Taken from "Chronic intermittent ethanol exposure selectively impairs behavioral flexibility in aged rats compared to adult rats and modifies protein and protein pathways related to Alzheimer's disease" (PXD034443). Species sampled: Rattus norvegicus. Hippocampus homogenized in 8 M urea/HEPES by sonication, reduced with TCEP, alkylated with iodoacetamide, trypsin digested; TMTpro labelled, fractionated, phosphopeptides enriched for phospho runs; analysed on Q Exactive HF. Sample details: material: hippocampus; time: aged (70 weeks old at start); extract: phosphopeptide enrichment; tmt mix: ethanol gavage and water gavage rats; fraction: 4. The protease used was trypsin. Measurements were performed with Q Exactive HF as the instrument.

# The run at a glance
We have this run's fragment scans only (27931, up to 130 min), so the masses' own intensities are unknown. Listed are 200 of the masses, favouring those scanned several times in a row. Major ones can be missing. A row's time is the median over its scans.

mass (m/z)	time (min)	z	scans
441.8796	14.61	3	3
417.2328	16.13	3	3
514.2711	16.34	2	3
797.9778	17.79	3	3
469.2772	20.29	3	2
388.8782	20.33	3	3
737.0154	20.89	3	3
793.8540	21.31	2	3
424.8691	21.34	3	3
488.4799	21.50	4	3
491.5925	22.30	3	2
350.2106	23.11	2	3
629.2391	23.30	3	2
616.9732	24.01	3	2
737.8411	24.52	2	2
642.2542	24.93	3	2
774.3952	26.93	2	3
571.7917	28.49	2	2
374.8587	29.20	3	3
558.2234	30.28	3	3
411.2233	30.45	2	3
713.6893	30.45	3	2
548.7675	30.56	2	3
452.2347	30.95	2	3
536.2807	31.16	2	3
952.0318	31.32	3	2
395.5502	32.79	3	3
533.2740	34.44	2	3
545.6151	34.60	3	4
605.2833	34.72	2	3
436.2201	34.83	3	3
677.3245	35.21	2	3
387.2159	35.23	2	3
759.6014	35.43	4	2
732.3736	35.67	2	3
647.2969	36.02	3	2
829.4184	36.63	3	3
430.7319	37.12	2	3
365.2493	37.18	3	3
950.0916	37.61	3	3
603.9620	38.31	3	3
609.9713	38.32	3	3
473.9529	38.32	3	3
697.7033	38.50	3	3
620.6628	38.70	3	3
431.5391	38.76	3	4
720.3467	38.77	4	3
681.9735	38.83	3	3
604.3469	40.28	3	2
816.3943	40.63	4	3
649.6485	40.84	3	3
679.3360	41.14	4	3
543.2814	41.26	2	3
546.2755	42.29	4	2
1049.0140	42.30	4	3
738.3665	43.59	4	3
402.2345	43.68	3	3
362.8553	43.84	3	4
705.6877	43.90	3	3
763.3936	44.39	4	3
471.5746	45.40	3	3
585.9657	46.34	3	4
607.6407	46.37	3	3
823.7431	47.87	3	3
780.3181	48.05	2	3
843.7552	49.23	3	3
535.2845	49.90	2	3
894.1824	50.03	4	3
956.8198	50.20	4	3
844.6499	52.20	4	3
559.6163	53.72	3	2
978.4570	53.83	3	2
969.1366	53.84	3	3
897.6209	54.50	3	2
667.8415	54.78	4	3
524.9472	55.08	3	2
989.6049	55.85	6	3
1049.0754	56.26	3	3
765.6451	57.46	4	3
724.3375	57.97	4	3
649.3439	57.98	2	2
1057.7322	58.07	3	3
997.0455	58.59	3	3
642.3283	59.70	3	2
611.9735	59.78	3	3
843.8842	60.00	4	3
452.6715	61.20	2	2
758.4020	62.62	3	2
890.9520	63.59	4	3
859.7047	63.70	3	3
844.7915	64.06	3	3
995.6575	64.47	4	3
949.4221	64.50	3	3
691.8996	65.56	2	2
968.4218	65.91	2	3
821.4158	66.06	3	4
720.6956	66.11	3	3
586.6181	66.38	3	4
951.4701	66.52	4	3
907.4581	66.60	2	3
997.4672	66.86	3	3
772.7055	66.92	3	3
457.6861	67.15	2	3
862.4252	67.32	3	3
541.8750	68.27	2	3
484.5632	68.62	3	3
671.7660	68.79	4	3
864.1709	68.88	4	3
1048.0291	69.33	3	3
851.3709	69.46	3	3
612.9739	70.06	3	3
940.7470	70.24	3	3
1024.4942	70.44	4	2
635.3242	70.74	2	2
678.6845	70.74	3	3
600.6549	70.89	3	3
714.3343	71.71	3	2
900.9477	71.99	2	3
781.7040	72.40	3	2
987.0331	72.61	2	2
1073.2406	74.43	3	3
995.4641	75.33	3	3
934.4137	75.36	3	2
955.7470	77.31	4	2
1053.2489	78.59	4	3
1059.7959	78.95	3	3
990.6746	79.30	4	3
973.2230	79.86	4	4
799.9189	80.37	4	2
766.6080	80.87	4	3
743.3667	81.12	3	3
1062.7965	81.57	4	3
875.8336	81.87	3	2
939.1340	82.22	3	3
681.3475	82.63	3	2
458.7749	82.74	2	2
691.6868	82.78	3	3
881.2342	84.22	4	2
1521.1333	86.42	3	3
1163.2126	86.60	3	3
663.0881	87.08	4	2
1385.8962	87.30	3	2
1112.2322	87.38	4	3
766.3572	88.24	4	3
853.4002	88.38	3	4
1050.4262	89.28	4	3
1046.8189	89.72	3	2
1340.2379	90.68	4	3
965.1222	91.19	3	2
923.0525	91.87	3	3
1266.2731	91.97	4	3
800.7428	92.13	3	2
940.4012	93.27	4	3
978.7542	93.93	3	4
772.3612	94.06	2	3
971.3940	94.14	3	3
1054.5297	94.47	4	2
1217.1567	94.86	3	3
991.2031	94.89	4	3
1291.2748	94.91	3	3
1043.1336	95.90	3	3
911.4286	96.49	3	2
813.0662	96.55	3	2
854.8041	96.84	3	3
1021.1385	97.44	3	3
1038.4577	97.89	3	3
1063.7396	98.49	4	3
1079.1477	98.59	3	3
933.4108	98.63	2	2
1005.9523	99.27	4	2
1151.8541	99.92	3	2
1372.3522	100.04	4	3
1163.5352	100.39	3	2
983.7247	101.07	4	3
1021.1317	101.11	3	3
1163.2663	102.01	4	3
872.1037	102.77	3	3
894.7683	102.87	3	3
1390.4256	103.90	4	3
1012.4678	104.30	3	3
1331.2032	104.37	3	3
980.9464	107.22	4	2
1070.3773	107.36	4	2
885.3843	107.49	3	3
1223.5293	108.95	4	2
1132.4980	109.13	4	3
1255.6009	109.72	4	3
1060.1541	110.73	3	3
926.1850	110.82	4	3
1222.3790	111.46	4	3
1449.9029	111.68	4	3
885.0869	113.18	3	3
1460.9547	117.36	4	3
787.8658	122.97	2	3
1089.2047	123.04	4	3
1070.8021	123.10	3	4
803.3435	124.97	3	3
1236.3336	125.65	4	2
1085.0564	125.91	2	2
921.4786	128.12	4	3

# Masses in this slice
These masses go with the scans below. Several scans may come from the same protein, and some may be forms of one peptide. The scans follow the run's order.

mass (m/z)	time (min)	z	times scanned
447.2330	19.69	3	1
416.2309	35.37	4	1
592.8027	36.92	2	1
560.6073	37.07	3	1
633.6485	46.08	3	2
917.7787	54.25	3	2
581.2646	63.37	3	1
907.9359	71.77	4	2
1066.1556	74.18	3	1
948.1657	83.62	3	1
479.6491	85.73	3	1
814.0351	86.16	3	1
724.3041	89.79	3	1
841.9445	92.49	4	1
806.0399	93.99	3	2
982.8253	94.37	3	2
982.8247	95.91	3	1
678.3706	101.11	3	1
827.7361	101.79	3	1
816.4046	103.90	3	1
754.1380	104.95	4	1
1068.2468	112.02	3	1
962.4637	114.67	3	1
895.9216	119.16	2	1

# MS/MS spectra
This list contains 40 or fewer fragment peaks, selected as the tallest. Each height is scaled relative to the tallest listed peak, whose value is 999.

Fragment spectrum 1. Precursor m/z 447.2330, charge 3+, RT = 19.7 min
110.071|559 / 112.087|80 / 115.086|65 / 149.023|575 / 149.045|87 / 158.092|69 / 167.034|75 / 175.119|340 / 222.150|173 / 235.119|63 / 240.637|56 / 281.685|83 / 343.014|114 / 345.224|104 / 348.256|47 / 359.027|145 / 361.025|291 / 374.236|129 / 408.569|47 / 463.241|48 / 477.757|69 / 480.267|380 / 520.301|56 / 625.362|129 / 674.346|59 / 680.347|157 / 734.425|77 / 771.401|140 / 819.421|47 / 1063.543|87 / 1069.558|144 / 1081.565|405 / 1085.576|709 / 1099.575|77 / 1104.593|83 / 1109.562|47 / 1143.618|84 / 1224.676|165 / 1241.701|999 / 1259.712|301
Candidate peptides:
* [+304.2071]-TRHS[+79.9663]EGLR 0.50
* something else 0.50
Protein: MTOR-associated protein MEAK7 (Meak7, A0ABK0LQB5), if the peptide is right
Peaks accounted for:
y1	175.119
y3	345.224
b2²⁺	281.685
y1-NH3	158.092
y6-H3PO4	680.347
b6-H3PO4²⁺	477.757
immonium H	110.071
immonium R-NH3	112.087

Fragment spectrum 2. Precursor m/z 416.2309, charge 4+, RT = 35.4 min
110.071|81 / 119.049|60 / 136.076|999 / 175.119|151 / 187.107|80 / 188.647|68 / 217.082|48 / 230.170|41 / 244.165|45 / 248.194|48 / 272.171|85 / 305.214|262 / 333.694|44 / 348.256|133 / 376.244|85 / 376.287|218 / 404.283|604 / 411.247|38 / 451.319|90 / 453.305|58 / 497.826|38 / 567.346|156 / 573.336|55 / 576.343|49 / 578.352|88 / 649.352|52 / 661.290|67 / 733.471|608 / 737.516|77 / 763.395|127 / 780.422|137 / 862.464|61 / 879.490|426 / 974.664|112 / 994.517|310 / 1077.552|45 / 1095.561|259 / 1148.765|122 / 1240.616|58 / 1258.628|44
Candidate peptides:
* [+304.2071]-VYTDVNTHRPR 0.99
Protein: Casein kinase II subunit alpha (Csnk2a1, P19139)
Peaks accounted for:
y1	175.119
y2	272.171
y5²⁺	333.694
y6	780.422
y7	879.490
y8	994.517
y9	1095.561
y10	1258.628
b1	404.283
b2	567.346
y3-NH3	411.247
y5-NH3	649.352
y6-NH3	763.395
y7-NH3	862.464
y9-H2O	1077.552
y10-H2O	1240.616
a1	376.287
internal-TD	217.082
immonium H	110.071
immonium Y	136.076
cleaved tag	305.214

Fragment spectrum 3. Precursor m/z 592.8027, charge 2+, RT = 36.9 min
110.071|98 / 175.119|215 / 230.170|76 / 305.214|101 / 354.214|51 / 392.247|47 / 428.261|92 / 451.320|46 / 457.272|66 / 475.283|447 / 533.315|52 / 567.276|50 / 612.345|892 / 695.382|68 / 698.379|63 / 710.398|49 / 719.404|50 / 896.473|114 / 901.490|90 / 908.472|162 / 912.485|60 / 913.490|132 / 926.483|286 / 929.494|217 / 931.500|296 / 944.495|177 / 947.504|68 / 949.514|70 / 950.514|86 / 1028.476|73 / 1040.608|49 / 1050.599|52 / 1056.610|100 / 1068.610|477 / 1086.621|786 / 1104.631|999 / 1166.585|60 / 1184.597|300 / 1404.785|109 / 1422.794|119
Candidate peptides:
* [+304.2071]-ST[+79.9663]PSGPVR 0.99
Protein: RNA binding motif protein, X-linked-like-1 (Rbmxl1, D4AE41) (or a close relative)
Peaks accounted for:
y1	175.119
y4	428.261
y6	612.345
b1	392.247
y3-NH3	354.214
y7-H3PO4	695.382
b2-H3PO4	475.283
p	1184.597
cleaved tag	305.214

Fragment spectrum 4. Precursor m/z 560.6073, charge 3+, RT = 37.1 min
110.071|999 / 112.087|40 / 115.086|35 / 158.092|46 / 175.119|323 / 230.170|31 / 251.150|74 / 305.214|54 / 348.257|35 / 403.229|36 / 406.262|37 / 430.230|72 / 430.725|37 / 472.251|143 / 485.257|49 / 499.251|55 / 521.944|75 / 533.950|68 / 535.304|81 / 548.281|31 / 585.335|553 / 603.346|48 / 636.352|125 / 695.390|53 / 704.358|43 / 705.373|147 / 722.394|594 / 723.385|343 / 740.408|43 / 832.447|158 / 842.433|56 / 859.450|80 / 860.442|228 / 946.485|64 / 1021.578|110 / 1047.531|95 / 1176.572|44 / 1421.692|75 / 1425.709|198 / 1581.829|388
Candidate peptides:
* [+304.2071]-TETSHHLS[+79.9663]LDR 0.99
Protein: Arf-GAP with SH3 domain, ANK repeat and PH domain-containing protein 1 (Asap1, Q1AAU6)
Peaks accounted for:
y1	175.119
y3	403.229
b1	406.262
b2	535.304
b3	636.352
b4	723.385
b5	860.442
b5²⁺	430.725
b6²⁺	499.251
y1-NH3	158.092
y4-H3PO4	472.251
y5-H3PO4	585.335
y6-H3PO4	722.394
y7-H3PO4	859.450
y7-H3PO4²⁺	430.230
y8-H3PO4	946.485
y9-H3PO4	1047.531
y10-H3PO4	1176.572
b4-H2O	705.373
b5-H2O	842.433
b10-H3PO4²⁺	704.358
a4	695.390
a5	832.447
internal-HL	251.150
immonium H	110.071
immonium R-NH3	112.087
cleaved tag	305.214

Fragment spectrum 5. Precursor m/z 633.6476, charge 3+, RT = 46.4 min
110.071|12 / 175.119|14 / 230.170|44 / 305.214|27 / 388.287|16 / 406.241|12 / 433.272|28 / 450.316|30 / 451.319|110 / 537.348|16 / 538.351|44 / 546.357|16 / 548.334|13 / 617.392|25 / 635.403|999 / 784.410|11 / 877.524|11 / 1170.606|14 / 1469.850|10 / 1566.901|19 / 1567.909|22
Candidate peptides:
* [+304.2071]-QLQS[+79.9663]EQPQTAAARS 0.25
* [+304.2071]-QLQSEQPQT[+79.9663]AAARS 0.20
* [+304.2071]-QLQSEQPQTAAARS[+79.9663] 0.10
* something else 0.45
Positional isomers that this scan does not fully resolve.
Protein: V-type proton ATPase subunit H (Atp6v1h, A0A8I6ACJ2), if the peptide is right
Peaks accounted for (best match):
b1	433.272
b2	546.357
y8-NH3	784.410
cleaved tag	305.214

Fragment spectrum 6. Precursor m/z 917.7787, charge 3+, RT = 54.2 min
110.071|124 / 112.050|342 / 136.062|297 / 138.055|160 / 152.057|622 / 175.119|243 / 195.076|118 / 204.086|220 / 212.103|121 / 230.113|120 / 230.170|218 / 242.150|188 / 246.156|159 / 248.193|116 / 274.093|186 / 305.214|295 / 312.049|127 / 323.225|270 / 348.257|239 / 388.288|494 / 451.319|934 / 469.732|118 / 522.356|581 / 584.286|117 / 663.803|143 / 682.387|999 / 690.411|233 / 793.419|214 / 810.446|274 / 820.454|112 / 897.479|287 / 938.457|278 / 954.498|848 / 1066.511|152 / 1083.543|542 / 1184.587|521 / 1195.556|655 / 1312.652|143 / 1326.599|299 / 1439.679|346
Candidate peptides:
* C[+57.0215]SEEK[+304.2071]QEMLQTEGSQC[+57.0215]AK[+304.2071] 0.99
Protein: V-type proton ATPase subunit H (Atp6v1h, A0A8I6ACJ2)
Peaks accounted for:
y1	451.319
y2	522.356
y3	682.387
y4	810.446
y5	897.479
y6	954.498
y7	1083.543
y8	1184.587
y9	1312.652
b5	938.457
b5²⁺	469.732
b6	1066.511
b7	1195.556
b8	1326.599
b8²⁺	663.803
b9	1439.679
y4-NH3	793.419
y8-NH3²⁺	584.286
internal-QT-H2O	212.103
internal-QT	230.113
internal-LQ	242.150
internal-EK[+304.2071]Q	690.411
cleaved tag	305.214

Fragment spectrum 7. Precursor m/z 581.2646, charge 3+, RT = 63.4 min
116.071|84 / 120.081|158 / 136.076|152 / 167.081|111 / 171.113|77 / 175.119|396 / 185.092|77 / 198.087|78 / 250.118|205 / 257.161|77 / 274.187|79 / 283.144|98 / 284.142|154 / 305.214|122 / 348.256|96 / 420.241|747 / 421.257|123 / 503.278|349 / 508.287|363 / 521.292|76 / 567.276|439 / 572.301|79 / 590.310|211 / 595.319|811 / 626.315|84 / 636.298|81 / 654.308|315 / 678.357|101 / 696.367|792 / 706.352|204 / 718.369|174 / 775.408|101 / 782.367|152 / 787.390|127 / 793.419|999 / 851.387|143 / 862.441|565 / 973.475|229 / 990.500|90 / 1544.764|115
Candidate peptides:
* [+304.2071]-DM[+15.9949]SQS[+79.9663]PTSSFVR 0.99
Protein: Dedicator of cytokinesis 10 (Dock10, A0ABK0KZN9)
Peaks accounted for:
y1	175.119
y2	274.187
y3	421.257
y4	508.287
y5	595.319
y6	696.367
y7	793.419
b1	420.241
b2	567.276
b3	654.308
b4	782.367
y2-NH3	257.161
y6-H2O	678.357
y7-H2O	775.408
y8-H3PO4	862.441
y9-H3PO4	990.500
b2-CH4SO	503.278
b3-CH4SO	590.310
b3-H2O	636.298
b4-CH4SO	718.369
b5-H3PO4	851.387
a3	626.315
immonium F	120.081
cleaved tag	305.214

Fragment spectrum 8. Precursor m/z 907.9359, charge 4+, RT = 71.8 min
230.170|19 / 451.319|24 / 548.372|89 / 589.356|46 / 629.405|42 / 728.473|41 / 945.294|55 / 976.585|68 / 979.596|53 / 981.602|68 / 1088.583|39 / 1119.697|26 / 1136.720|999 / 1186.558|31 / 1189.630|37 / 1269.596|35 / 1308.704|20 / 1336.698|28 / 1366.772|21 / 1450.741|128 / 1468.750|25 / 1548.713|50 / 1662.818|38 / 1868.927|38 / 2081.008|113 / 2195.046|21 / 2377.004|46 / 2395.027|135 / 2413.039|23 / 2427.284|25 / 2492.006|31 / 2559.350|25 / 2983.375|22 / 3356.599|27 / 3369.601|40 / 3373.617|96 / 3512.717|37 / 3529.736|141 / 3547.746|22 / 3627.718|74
Candidate peptides:
* [+304.2071]-RVS[+79.9663]VC[+57.0215]AETFNPDEEEDN[+0.9840]DPRVVHPK[+304.2071] 0.90
Protein: cAMP-dependent protein kinase type II-alpha regulatory subunit (Prkar2a, P12368)
Peaks accounted for:
y1	451.319
y2	548.372
y7	1136.720
y9	1366.772
y13	1868.927
y15	2081.008
y16	2195.046
b7	1186.558
b10	1548.713
y7-NH3	1119.697
b3-H3PO4	629.405
b4-H3PO4	728.473
b7-H3PO4	1088.583
b8-H3PO4	1189.630
b8-H2O	1269.596
b9-H3PO4	1336.698
b10-H3PO4	1450.741
b12-H3PO4	1662.818
b18-H3PO4	2395.027
b23-H3PO4	2983.375
internal-PRVVH	589.356

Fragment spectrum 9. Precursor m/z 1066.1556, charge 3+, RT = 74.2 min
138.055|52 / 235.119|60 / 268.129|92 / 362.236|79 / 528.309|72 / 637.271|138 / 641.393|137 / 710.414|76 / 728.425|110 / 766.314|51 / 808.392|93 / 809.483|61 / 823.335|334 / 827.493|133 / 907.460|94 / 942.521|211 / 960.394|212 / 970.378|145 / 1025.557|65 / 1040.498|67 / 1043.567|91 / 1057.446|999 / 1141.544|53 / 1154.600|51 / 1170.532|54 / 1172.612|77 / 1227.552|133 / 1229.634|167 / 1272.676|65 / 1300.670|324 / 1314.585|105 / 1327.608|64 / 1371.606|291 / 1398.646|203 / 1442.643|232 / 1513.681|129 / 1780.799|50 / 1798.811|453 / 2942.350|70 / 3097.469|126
Candidate peptides:
* [+304.2071]-GPS[+79.9663]LSVDTEGAPSTAAGSGLPHGEGSTGC[+57.0215]R 0.99
Protein: Voltage-dependent N-type calcium channel subunit alpha-1B (Cacna1b, Q02294)
Peaks accounted for:
y6	637.271
y7	766.314
y8	823.335
y9	960.394
y10	1057.446
y11	1170.532
y12	1227.552
y13	1314.585
y14	1371.606
y15	1442.643
y16	1513.681
y19	1798.811
b1	362.236
b7	1040.498
b8	1141.544
b10	1327.608
b11	1398.646
y19-H2O	1780.799
b3-H3PO4	528.309
b4-H3PO4	641.393
b5-H3PO4	728.425
b5-H2O	808.392
b6-H3PO4	827.493
b6-H2O	907.460
b7-H3PO4	942.521
b8-H3PO4	1043.567
b9-H3PO4	1172.612
b10-H3PO4	1229.634
b11-H3PO4	1300.670
internal-PH	235.119

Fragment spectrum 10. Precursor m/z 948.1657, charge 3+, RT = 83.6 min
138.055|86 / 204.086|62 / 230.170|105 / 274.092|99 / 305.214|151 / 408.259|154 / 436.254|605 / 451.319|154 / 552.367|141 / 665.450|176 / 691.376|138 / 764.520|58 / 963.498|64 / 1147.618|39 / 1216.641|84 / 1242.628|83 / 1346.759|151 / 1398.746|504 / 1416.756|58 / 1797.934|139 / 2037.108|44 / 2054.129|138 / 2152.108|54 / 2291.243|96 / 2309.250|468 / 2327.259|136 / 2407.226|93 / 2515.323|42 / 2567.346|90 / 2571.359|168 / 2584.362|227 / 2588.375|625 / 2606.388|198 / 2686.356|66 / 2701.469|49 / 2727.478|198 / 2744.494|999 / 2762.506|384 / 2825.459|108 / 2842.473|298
Candidate peptides:
* [+304.2071]-MPGTPGTGGRLS[+79.9663]PENNQVLTK[+304.2071] 0.90
Protein: Transcription initiation factor TFIID subunit 12 (Taf12, A0A0G2JZ70)
Peaks accounted for:
y1	451.319
y2	552.367
y3	665.450
y4	764.520
y9	1346.759
y17	2152.108
y20	2407.226
b1	436.254
b4	691.376
b10	1216.641
y17-H3PO4	2054.129
y20-H3PO4	2309.250
b12-H3PO4	1398.746
a1	408.259
p	2842.473
cleaved tag	305.214

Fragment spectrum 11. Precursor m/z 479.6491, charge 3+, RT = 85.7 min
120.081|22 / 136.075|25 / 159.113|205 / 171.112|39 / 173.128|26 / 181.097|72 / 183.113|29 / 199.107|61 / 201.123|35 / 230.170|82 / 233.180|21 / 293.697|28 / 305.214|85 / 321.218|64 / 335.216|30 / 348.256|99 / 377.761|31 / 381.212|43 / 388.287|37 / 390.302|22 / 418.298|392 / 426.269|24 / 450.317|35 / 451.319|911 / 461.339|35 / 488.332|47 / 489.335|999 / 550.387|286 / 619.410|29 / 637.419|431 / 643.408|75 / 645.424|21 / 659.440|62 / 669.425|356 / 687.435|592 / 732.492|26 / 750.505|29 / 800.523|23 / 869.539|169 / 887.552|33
Candidate peptides:
* [+304.2071]-LAPTLSVK[+304.2071] 0.99
Protein: Transaldolase (Taldo1, Q9EQS0)
Peaks accounted for:
y1	451.319
y2	550.387
y3	637.419
y4	750.505
b1	418.298
b2	489.335
b4	687.435
b5	800.523
b6	887.552
y3-H2O	619.410
y4-H2O	732.492
b4-H2O	669.425
b6-H2O	869.539
a1	390.302
a2	461.339
a4	659.440
internal-PT-CO	171.112
internal-LS-CO	173.128
internal-PT-H2O	181.097
internal-LS-H2O	183.113
internal-PT	199.107
internal-LS	201.123
cleaved tag	305.214

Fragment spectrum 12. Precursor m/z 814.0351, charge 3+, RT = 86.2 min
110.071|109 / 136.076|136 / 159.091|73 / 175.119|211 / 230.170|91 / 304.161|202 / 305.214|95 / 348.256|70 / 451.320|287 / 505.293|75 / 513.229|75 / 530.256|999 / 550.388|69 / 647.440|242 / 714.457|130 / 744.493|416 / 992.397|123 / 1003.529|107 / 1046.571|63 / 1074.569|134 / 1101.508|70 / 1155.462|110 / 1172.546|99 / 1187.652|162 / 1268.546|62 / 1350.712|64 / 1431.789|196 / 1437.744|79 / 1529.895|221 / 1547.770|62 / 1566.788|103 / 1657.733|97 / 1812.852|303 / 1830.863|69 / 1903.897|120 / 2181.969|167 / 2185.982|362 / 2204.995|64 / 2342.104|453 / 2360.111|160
Candidate peptides:
* [+304.2071]-LRAS[+79.9663]C[+57.0215]EALYSEMDPEER 0.99
Protein: Voltage-dependent N-type calcium channel subunit alpha-1B (Cacna1b, Q02294)
Peaks accounted for:
y1	175.119
y2	304.161
y4	530.256
y8	992.397
y9	1155.462
y10	1268.546
b6	1101.508
b7	1172.546
y4-NH3	513.229
b4-H3PO4	714.457
b6-H3PO4	1003.529
b7-H3PO4	1074.569
b8-H3PO4	1187.652
b9-H3PO4	1350.712
b10-H3PO4	1437.744
b11-H3PO4	1566.788
b13-H3PO4	1812.852
immonium Y	136.076
cleaved tag	305.214

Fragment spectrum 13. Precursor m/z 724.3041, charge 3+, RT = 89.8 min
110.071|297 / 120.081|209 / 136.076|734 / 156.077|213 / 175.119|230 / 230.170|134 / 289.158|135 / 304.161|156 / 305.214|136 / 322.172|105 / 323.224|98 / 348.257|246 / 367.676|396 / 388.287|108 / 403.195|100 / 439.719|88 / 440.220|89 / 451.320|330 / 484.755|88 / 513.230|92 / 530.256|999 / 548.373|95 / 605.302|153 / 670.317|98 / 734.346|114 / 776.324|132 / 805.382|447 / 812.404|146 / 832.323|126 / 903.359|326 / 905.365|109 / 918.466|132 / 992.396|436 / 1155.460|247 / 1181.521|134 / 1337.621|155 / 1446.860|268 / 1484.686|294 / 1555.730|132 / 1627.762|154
Compared with scan 12, this peptide measures about 269.19 Da lighter. Recurring here: scan 12's y1, y2, y4, y8 and y9. Shifted by that mass: that scan's b6 to 832.323 (b4 here), b7 to 903.359 (b5 here).
Candidate peptides:
* [+304.2071]-AS[+79.9663]C[+57.0215]EALYSEMDPEER 0.99
Protein: Voltage-dependent N-type calcium channel subunit alpha-1B (Cacna1b, Q02294)
Peaks accounted for:
y1	175.119
y2	304.161
y4	530.256
y6	776.324
y7	905.365
y8	992.396
y9	1155.460
b4	832.323
b5	903.359
y4-NH3	513.230
b3-H3PO4	605.302
b4-H3PO4	734.346
b5-H3PO4	805.382
b6-H3PO4	918.466
a1	348.257
immonium Y	136.076
cleaved tag	305.214

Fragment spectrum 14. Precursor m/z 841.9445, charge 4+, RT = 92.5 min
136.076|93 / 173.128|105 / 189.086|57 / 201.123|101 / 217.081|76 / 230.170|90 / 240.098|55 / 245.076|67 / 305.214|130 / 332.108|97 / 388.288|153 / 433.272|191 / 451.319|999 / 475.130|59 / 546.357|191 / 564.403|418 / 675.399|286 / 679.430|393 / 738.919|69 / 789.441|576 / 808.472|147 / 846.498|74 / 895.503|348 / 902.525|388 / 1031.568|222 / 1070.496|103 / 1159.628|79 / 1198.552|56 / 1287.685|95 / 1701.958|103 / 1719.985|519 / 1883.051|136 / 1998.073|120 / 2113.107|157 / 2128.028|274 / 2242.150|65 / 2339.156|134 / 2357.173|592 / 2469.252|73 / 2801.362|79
Candidate peptides:
* [+304.2071]-QLENLEQQK[+304.2071]YDDEDISEDIK[+304.2071] 0.99
Protein: V-type proton ATPase subunit H (Atp6v1h, A0A8I6ACJ2)
Peaks accounted for:
y1	451.319
y2	564.403
y3	679.430
y4	808.472
y5	895.503
b1	433.272
b2	546.357
b3	675.399
b4	789.441
b5	902.525
b6	1031.568
b7	1159.628
b8	1287.685
b9	1719.985
b10	1883.051
b11	1998.073
b12	2113.107
b13	2242.150
b14	2357.173
b18	2801.362
b14-H2O	2339.156
internal-IS-CO	173.128
internal-SE-CO	189.086
internal-IS	201.123
internal-SE	217.081
internal-DE	245.076
internal-SED	332.108
internal-DDED	475.130
immonium Y	136.076
cleaved tag	305.214

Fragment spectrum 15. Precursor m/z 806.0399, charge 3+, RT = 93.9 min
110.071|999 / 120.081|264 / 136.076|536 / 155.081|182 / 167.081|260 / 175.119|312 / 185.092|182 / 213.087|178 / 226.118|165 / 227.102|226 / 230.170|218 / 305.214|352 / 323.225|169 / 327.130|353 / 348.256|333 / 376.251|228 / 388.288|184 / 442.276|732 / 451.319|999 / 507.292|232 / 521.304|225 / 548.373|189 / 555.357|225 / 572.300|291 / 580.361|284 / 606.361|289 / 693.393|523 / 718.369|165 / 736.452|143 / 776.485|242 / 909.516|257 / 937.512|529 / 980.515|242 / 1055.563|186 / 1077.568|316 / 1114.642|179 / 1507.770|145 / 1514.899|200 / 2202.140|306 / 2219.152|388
Candidate peptides:
* [+304.2071]-AMVSPFHS[+79.9663]PPSTPSS[+79.9663]PGIR 0.65
* [+304.2071]-AMVSPFHS[+79.9663]PPST[+79.9663]PSSPGIR 0.15
* [+304.2071]-AMVSPFHS[+79.9663]PPSTPS[+79.9663]SPGIR 0.15
* [+304.2071]-AMVSPFHS[+79.9663]PPS[+79.9663]TPSSPGIR 0.05
Positional isomers that this scan does not fully resolve.
Protein: RCSD domain containing 1 (Rcsd1, A0A8I5YCC4)
Peaks accounted for (best match):
y1	175.119
y4	442.276
b1	376.251
b2	507.292
b3	606.361
b4	693.393
b6	937.512
y10-H3PO4	980.515
y11-H3PO4	1077.568
b8-H3PO4²⁺	572.300
a1	348.256
a6	909.516
internal-PG	155.081
internal-SP-H2O	167.081
internal-SP	185.092
immonium H	110.071
immonium F	120.081
cleaved tag	305.214

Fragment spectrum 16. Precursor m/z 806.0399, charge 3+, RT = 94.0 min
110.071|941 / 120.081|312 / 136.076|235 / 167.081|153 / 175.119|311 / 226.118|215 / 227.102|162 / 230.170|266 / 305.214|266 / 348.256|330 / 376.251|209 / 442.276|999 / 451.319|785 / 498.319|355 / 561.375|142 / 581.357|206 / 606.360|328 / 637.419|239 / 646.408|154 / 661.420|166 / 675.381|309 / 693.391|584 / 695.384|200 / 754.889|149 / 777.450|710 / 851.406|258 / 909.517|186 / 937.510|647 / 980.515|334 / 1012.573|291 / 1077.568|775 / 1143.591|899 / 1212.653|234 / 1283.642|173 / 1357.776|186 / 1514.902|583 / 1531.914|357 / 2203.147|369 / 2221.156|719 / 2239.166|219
Candidate peptides:
* [+304.2071]-AMVSPFHS[+79.9663]PPSTPSS[+79.9663]PGIR 0.75
* [+304.2071]-AMVSPFHS[+79.9663]PPSTPS[+79.9663]SPGIR 0.15
Positional isomers that this scan does not fully resolve.
Protein: RCSD domain containing 1 (Rcsd1, A0A8I5YCC4)
Peaks accounted for (best match):
y1	175.119
y4	442.276
b1	376.251
b3	606.360
b4	693.391
b6	937.510
y7-H3PO4	695.384
y10-H3PO4	980.515
y11-H3PO4	1077.568
b4-H2O	675.381
b8-H3PO4	1143.591
a1	348.256
a6	909.517
immonium H	110.071
immonium F	120.081
cleaved tag	305.214

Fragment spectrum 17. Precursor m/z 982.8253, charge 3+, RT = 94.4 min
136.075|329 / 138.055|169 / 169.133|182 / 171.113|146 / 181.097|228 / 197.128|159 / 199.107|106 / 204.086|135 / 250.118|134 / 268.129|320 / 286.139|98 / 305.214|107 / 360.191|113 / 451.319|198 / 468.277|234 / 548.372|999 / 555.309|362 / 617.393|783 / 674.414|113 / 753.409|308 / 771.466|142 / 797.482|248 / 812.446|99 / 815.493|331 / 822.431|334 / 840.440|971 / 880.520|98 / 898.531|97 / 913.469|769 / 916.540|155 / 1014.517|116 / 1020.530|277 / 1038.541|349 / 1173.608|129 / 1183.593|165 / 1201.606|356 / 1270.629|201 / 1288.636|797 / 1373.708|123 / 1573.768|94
Candidate peptides:
* [+304.2071]-YSPTSPTYSPTSPVYTPTS[+79.9663]PK[+304.2071] 0.98
Protein: DNA-directed RNA polymerase subunit (Polr2a, D4A5A6)
Peaks accounted for:
y1	451.319
y2	548.372
y5	913.469
y6	1014.517
y9	1373.708
b1	468.277
b2	555.309
b4	753.409
b5	840.440
b7	1038.541
b8	1201.606
b9	1288.636
b12	1573.768
y3-H3PO4	617.393
y5-H3PO4	815.493
y6-H3PO4	916.540
b5-H2O	822.431
b7-H2O	1020.530
b8-H2O	1183.593
b9-H2O	1270.629
a5	812.446
a8	1173.608
internal-PV-CO	169.133
internal-PT-CO	171.113
internal-PT-H2O	181.097
internal-PV	197.128
internal-PT	199.107
internal-SPT-H2O	268.129
internal-SPT	286.139
internal-PVY	360.191
immonium Y	136.075
cleaved tag	305.214

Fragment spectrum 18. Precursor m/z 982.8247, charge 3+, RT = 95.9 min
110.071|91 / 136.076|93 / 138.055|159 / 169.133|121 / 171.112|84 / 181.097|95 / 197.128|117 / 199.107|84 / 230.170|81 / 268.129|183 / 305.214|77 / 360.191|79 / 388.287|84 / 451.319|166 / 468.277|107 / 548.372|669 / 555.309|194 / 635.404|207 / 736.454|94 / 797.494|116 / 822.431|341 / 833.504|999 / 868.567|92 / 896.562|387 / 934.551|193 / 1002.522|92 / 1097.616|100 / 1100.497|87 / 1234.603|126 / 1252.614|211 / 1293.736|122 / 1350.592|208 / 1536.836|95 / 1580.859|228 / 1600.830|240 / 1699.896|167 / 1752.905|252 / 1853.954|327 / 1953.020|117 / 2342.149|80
The same precursor as scan 17, but 2 min later. A modification may sit on another residue here, which would move the fragments between the two sites. The peaks in common include that scan's b1, b2, y1 and y2.
Candidate peptides:
* [+304.2071]-YSPTS[+79.9663]PTYSPTSPVYTPTSPK[+304.2071] 0.85
* [+304.2071]-YSPT[+79.9663]SPTYSPTSPVYTPTSPK[+304.2071] 0.10
Positional isomers that this scan does not fully resolve.
Protein: DNA-directed RNA polymerase subunit (Polr2a, D4A5A6)
Peaks accounted for (best match):
y1	451.319
y2	548.372
y3	635.404
y4	736.454
y5	833.504
y6	934.551
y7	1097.616
y9	1293.736
b1	468.277
b2	555.309
b5-H3PO4	822.431
b7-H2O	1100.497
b9-H2O	1350.592
internal-PV-CO	169.133
internal-PT-CO	171.112
internal-PT-H2O	181.097
internal-PV	197.128
internal-PT	199.107
internal-PVY	360.191
immonium Y	136.076
cleaved tag	305.214

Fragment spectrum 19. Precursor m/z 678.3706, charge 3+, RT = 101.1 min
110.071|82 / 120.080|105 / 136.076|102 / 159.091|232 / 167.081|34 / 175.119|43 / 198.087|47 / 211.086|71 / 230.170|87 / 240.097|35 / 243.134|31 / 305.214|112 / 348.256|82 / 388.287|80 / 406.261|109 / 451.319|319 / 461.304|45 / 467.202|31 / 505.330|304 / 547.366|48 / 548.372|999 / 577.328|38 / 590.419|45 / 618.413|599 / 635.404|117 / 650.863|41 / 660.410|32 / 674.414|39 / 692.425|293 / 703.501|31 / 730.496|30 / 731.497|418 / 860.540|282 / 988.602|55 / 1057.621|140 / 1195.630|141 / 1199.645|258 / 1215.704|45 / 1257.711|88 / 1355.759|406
Candidate peptides:
* [+304.2071]-TVIIEQS[+79.9663]WGSPK[+304.2071] 0.99
Protein: 60 kDa heat shock protein, mitochondrial (Hspd1, P63039)
Peaks accounted for:
y1	451.319
y2	548.372
y3	635.404
y4	692.425
b1	406.261
b2	505.330
b3	618.413
b4	731.497
b5	860.540
b6	988.602
y4-H2O	674.414
b7-H3PO4	1057.621
a3	590.419
a4	703.501
internal-IE	243.134
immonium W	159.091
cleaved tag	305.214

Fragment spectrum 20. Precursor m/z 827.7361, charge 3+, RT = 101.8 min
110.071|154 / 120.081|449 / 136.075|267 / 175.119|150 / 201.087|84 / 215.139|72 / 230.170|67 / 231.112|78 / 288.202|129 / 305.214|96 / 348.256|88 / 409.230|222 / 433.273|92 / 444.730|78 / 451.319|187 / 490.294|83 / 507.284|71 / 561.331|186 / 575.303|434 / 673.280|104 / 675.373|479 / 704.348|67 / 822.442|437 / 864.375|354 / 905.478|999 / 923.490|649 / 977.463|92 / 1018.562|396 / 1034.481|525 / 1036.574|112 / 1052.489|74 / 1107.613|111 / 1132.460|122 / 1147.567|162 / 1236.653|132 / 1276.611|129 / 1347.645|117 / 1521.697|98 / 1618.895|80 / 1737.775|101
Candidate peptides:
* [+304.2071]-QGANFTLAELGIC[+57.0215]EPS[+79.9663]PHR 0.99
Protein: Teneurin-2 (Tenm2, Q9R1K2)
Peaks accounted for:
y1	175.119
y3	409.230
y5	673.280
y9	1132.460
b1	433.273
b2	490.294
b3	561.331
b4	675.373
b5	822.442
b6	923.490
b7	1036.574
b8	1107.613
b9	1236.653
y5-H3PO4	575.303
y6-H3PO4	704.348
y7-H3PO4	864.375
y8-H3PO4	977.463
y9-H3PO4	1034.481
y10-H3PO4	1147.567
y11-H3PO4	1276.611
y12-H3PO4	1347.645
b6-H2O	905.478
b7-H2O	1018.562
internal-AE	201.087
internal-TL	215.139
immonium H	110.071
immonium F	120.081
cleaved tag	305.214

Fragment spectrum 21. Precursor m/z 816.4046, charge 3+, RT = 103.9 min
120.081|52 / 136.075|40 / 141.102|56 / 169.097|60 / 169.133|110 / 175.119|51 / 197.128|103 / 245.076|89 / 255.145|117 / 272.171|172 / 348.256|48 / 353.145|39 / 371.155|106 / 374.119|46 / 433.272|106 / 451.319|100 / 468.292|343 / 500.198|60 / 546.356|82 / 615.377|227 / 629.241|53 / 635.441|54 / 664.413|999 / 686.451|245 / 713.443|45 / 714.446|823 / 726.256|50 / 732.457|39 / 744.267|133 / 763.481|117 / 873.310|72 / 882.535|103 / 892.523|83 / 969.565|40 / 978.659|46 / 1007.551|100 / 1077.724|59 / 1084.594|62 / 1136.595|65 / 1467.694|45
Candidate peptides:
* [+304.2071]-QLS[+79.9663]VPASDEEDEVPVPVPR 0.98
Protein: ATP-binding cassette sub-family F member 1 (Abcf1, Q6MG08)
Peaks accounted for:
y1	175.119
y2	272.171
y4	468.292
y6	664.413
y7	763.481
y8	892.523
y9	1007.551
y10	1136.595
y13	1467.694
b1	433.272
b2	546.356
y2-NH3	255.145
b3-H3PO4	615.377
b4-H3PO4	714.446
b6-H3PO4	882.535
b7-H3PO4	969.565
b8-H3PO4	1084.594
internal-PA-CO	141.102
internal-PA	169.097
internal-VP-CO	169.133
internal-VP	197.128
internal-DE	245.076
internal-PASD	371.155
internal-DEE	374.119
internal-PASDE	500.198
internal-PASDEE	629.241

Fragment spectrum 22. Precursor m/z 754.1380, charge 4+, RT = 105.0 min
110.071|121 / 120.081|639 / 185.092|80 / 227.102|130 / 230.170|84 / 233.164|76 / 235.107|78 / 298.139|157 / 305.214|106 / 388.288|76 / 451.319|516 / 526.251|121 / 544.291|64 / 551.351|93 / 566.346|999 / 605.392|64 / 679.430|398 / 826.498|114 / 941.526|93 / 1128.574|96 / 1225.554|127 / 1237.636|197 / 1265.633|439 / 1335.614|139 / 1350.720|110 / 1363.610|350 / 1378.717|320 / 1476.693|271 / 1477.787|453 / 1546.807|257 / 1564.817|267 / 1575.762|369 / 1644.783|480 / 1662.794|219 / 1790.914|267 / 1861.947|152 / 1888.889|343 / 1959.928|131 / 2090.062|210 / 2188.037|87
Candidate peptides:
* [+304.2071]-FVHS[+79.9663]ENQHLVSPEALDFLDK[+304.2071] 0.99
Protein: Casein kinase II subunit alpha (Csnk2a1, P19139)
Peaks accounted for:
y1	451.319
y2	566.346
y3	679.430
y4	826.498
y5	941.526
b2	551.351
b8	1363.610
b9	1476.693
b10	1575.762
b11	1662.794
b13	1888.889
b14	1959.928
b16	2188.037
b7-H3PO4	1128.574
b8-H3PO4	1265.633
b9-H3PO4	1378.717
b10-H3PO4	1477.787
b11-H3PO4	1564.817
b11-H2O	1644.783
b13-H3PO4	1790.914
b14-H3PO4	1861.947
b16-H3PO4	2090.062
a8	1335.614
internal-SP	185.092
internal-PE	227.102
internal-PEA	298.139
internal-PEALD	526.251
immonium H	110.071
immonium F	120.081
cleaved tag	305.214

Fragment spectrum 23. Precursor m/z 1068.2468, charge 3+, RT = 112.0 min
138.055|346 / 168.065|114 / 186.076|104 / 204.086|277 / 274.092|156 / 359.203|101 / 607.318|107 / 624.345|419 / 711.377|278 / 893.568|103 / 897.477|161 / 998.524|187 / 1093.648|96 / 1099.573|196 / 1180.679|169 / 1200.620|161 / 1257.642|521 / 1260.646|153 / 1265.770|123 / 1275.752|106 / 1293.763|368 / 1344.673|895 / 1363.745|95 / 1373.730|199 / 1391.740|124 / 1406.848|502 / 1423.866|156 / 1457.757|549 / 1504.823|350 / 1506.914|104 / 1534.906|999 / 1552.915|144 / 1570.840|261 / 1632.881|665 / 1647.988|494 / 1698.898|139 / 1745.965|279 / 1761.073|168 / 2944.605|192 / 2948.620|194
Candidate peptides:
* [+304.2071]-SK[+304.2071]S[+79.9663]EASLLQLLSGTTTSVSPPAPSR 0.75
* [+304.2071]-S[+79.9663]K[+304.2071]SEASLLQLLSGTTTSVSPPAPSR 0.25
Positional isomers that this scan does not fully resolve.
Protein: Pleckstrin homology domain-containing family G member 5 (Plekhg5, Q6RFZ7)
Peaks accounted for (best match):
y3	359.203
y6	624.345
y7	711.377
y9	897.477
y10	998.524
y11	1099.573
y12	1200.620
y13	1257.642
y14	1344.673
y15	1457.757
y16	1570.840
y17	1698.898
b7	1391.740
b8	1504.823
b9	1632.881
b10	1745.965
y6-NH3	607.318
b3-H3PO4	893.568
b5-H3PO4	1093.648
b6-H3PO4	1180.679
b6-H2O	1260.646
b7-H3PO4	1293.763
b7-H2O	1373.730
b8-H3PO4	1406.848
b9-H3PO4	1534.906
b10-H3PO4	1647.988
b11-H3PO4	1761.073
a7	1363.745

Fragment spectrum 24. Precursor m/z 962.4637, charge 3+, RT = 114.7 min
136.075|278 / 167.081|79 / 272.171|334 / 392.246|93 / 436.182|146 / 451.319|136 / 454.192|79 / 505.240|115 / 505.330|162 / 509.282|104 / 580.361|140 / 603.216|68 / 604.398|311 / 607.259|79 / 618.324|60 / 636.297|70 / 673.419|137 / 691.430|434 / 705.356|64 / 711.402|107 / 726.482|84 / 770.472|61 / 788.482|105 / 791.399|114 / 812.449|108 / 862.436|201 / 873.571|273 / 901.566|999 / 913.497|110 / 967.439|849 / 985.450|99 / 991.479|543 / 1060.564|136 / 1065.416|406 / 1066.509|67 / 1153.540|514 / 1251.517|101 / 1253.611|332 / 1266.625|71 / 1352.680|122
Candidate peptides:
* [+304.2071]-SLVSPIPS[+79.9663]PTGTISVPNSC[+57.0215]PAS[+79.9663]PR 0.90
* [+304.2071]-SLVSPIPSPT[+79.9663]GTISVPNSC[+57.0215]PAS[+79.9663]PR 0.05
Positional isomers that this scan does not fully resolve.
Protein: Forkhead box protein K1 (Foxk1, D3ZU55)
Peaks accounted for (best match):
y2	272.171
y5	607.259
y9	1065.416
y11	1251.517
b1	392.246
b2	505.330
b3	604.398
b4	691.430
b5	788.482
b6	901.566
y5-H3PO4	509.282
y9-H3PO4	967.439
y10-H3PO4	1066.509
y11-H3PO4	1153.540
y12-H3PO4	1266.625
b4-H2O	673.419
b5-H2O	770.472
a6	873.571

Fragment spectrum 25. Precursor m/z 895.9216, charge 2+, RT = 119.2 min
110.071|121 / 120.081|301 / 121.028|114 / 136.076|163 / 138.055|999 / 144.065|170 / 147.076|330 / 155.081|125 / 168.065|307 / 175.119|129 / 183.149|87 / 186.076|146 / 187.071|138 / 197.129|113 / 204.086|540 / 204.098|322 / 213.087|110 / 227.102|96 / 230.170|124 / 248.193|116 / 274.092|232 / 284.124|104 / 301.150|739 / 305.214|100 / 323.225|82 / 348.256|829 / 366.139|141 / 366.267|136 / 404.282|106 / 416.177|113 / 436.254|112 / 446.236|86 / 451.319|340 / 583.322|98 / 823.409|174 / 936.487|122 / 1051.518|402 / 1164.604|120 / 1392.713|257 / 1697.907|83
Candidate peptides:
* [+304.2071]-MFGS[+79.9663]NLDLLDPGQ 0.99
Protein: cAMP-dependent protein kinase type II-alpha regulatory subunit (Prkar2a, P12368)
Peaks accounted for:
y1	147.076
y2	204.098
y3	301.150
y4	416.177
b1	436.254
b2	583.322
y2-NH3	187.071
y3-NH3	284.124
b5-H3PO4	823.409
b6-H3PO4	936.487
b7-H3PO4	1051.518
b8-H3PO4	1164.604
b10-H3PO4	1392.713
immonium F	120.081
cleaved tag	305.214

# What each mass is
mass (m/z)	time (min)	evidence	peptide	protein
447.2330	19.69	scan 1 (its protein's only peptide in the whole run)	[+304.2071]-TRHS[+79.9663]EGLR (only a guess)	Meak7, if the peptide is right (rests on one peptide)
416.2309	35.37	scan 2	[+304.2071]-VYTDVNTHRPR	Csnk2a1
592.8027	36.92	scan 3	[+304.2071]-ST[+79.9663]PSGPVR	Rbmxl1 (or a close relative)
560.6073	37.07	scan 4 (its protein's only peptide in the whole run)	[+304.2071]-TETSHHLS[+79.9663]LDR	Asap1 (rests on one peptide)
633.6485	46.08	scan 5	[+304.2071]-QLQS[+79.9663]EQPQTAAARS (only a guess)	Atp6v1h, if the peptide is right
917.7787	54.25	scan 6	C[+57.0215]SEEK[+304.2071]QEMLQTEGSQC[+57.0215]AK[+304.2071]	Atp6v1h
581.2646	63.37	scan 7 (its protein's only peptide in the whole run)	[+304.2071]-DM[+15.9949]SQS[+79.9663]PTSSFVR	Dock10 (rests on one peptide)
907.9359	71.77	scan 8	[+304.2071]-RVS[+79.9663]VC[+57.0215]AETFNPDEEEDN[+0.9840]DPRVVHPK[+304.2071]	Prkar2a
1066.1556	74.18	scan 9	[+304.2071]-GPS[+79.9663]LSVDTEGAPSTAAGSGLPHGEGSTGC[+57.0215]R	Cacna1b
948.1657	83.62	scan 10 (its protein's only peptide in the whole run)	[+304.2071]-MPGTPGTGGRLS[+79.9663]PENNQVLTK[+304.2071]	Taf12 (rests on one peptide)
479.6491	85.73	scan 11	[+304.2071]-LAPTLSVK[+304.2071]	Taldo1
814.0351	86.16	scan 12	[+304.2071]-LRAS[+79.9663]C[+57.0215]EALYSEMDPEER	Cacna1b
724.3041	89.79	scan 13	[+304.2071]-AS[+79.9663]C[+57.0215]EALYSEMDPEER	Cacna1b
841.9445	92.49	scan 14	[+304.2071]-QLENLEQQK[+304.2071]YDDEDISEDIK[+304.2071]	Atp6v1h
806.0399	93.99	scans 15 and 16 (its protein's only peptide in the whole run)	[+304.2071]-AMVSPFHS[+79.9663]PPSTPSS[+79.9663]PGIR (site uncertain)	Rcsd1 (rests on one peptide)
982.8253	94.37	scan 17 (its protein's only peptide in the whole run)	[+304.2071]-YSPTSPTYSPTSPVYTPTS[+79.9663]PK[+304.2071]	Polr2a (rests on one peptide)
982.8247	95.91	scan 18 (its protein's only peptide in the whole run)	[+304.2071]-YSPTS[+79.9663]PTYSPTSPVYTPTSPK[+304.2071] (site uncertain)	Polr2a (rests on one peptide)
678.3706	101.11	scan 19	[+304.2071]-TVIIEQS[+79.9663]WGSPK[+304.2071]	Hspd1
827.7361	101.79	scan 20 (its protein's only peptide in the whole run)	[+304.2071]-QGANFTLAELGIC[+57.0215]EPS[+79.9663]PHR	Tenm2 (rests on one peptide)
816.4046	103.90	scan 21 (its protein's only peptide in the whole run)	[+304.2071]-QLS[+79.9663]VPASDEEDEVPVPVPR	Abcf1 (rests on one peptide)
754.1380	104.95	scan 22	[+304.2071]-FVHS[+79.9663]ENQHLVSPEALDFLDK[+304.2071]	Csnk2a1
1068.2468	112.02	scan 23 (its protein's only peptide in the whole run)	[+304.2071]-SK[+304.2071]S[+79.9663]EASLLQLLSGTTTSVSPPAPSR (site uncertain)	Plekhg5 (rests on one peptide)
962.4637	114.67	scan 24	[+304.2071]-SLVSPIPS[+79.9663]PTGTISVPNSC[+57.0215]PAS[+79.9663]PR (site uncertain)	Foxk1
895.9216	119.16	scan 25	[+304.2071]-MFGS[+79.9663]NLDLLDPGQ	Prkar2a

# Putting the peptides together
- Scans 2 and 22: 2 peptides of Casein kinase II subunit alpha (Csnk2a1, P19139). These scans cover residues 11-21 and 284-303 of its 391 residues.
- Scans 6 and 14: 2 peptides of V-type proton ATPase subunit H (Atp6v1h, A0A8I6ACJ2). These scans cover residues 58-75 and 299-318 of its 485 residues. Scan 5 may belong here too.
- Scans 8 and 25: 2 peptides of cAMP-dependent protein kinase type II-alpha regulatory subunit (Prkar2a, P12368). These scans cover residues 95-119 and 389-401 of its 401 residues.
- Scans 9, 12 and 13: 3 peptides of Voltage-dependent N-type calcium channel subunit alpha-1B (Cacna1b, Q02294). These scans cover residues 781-797 and 2069-2098 of its 2336 residues.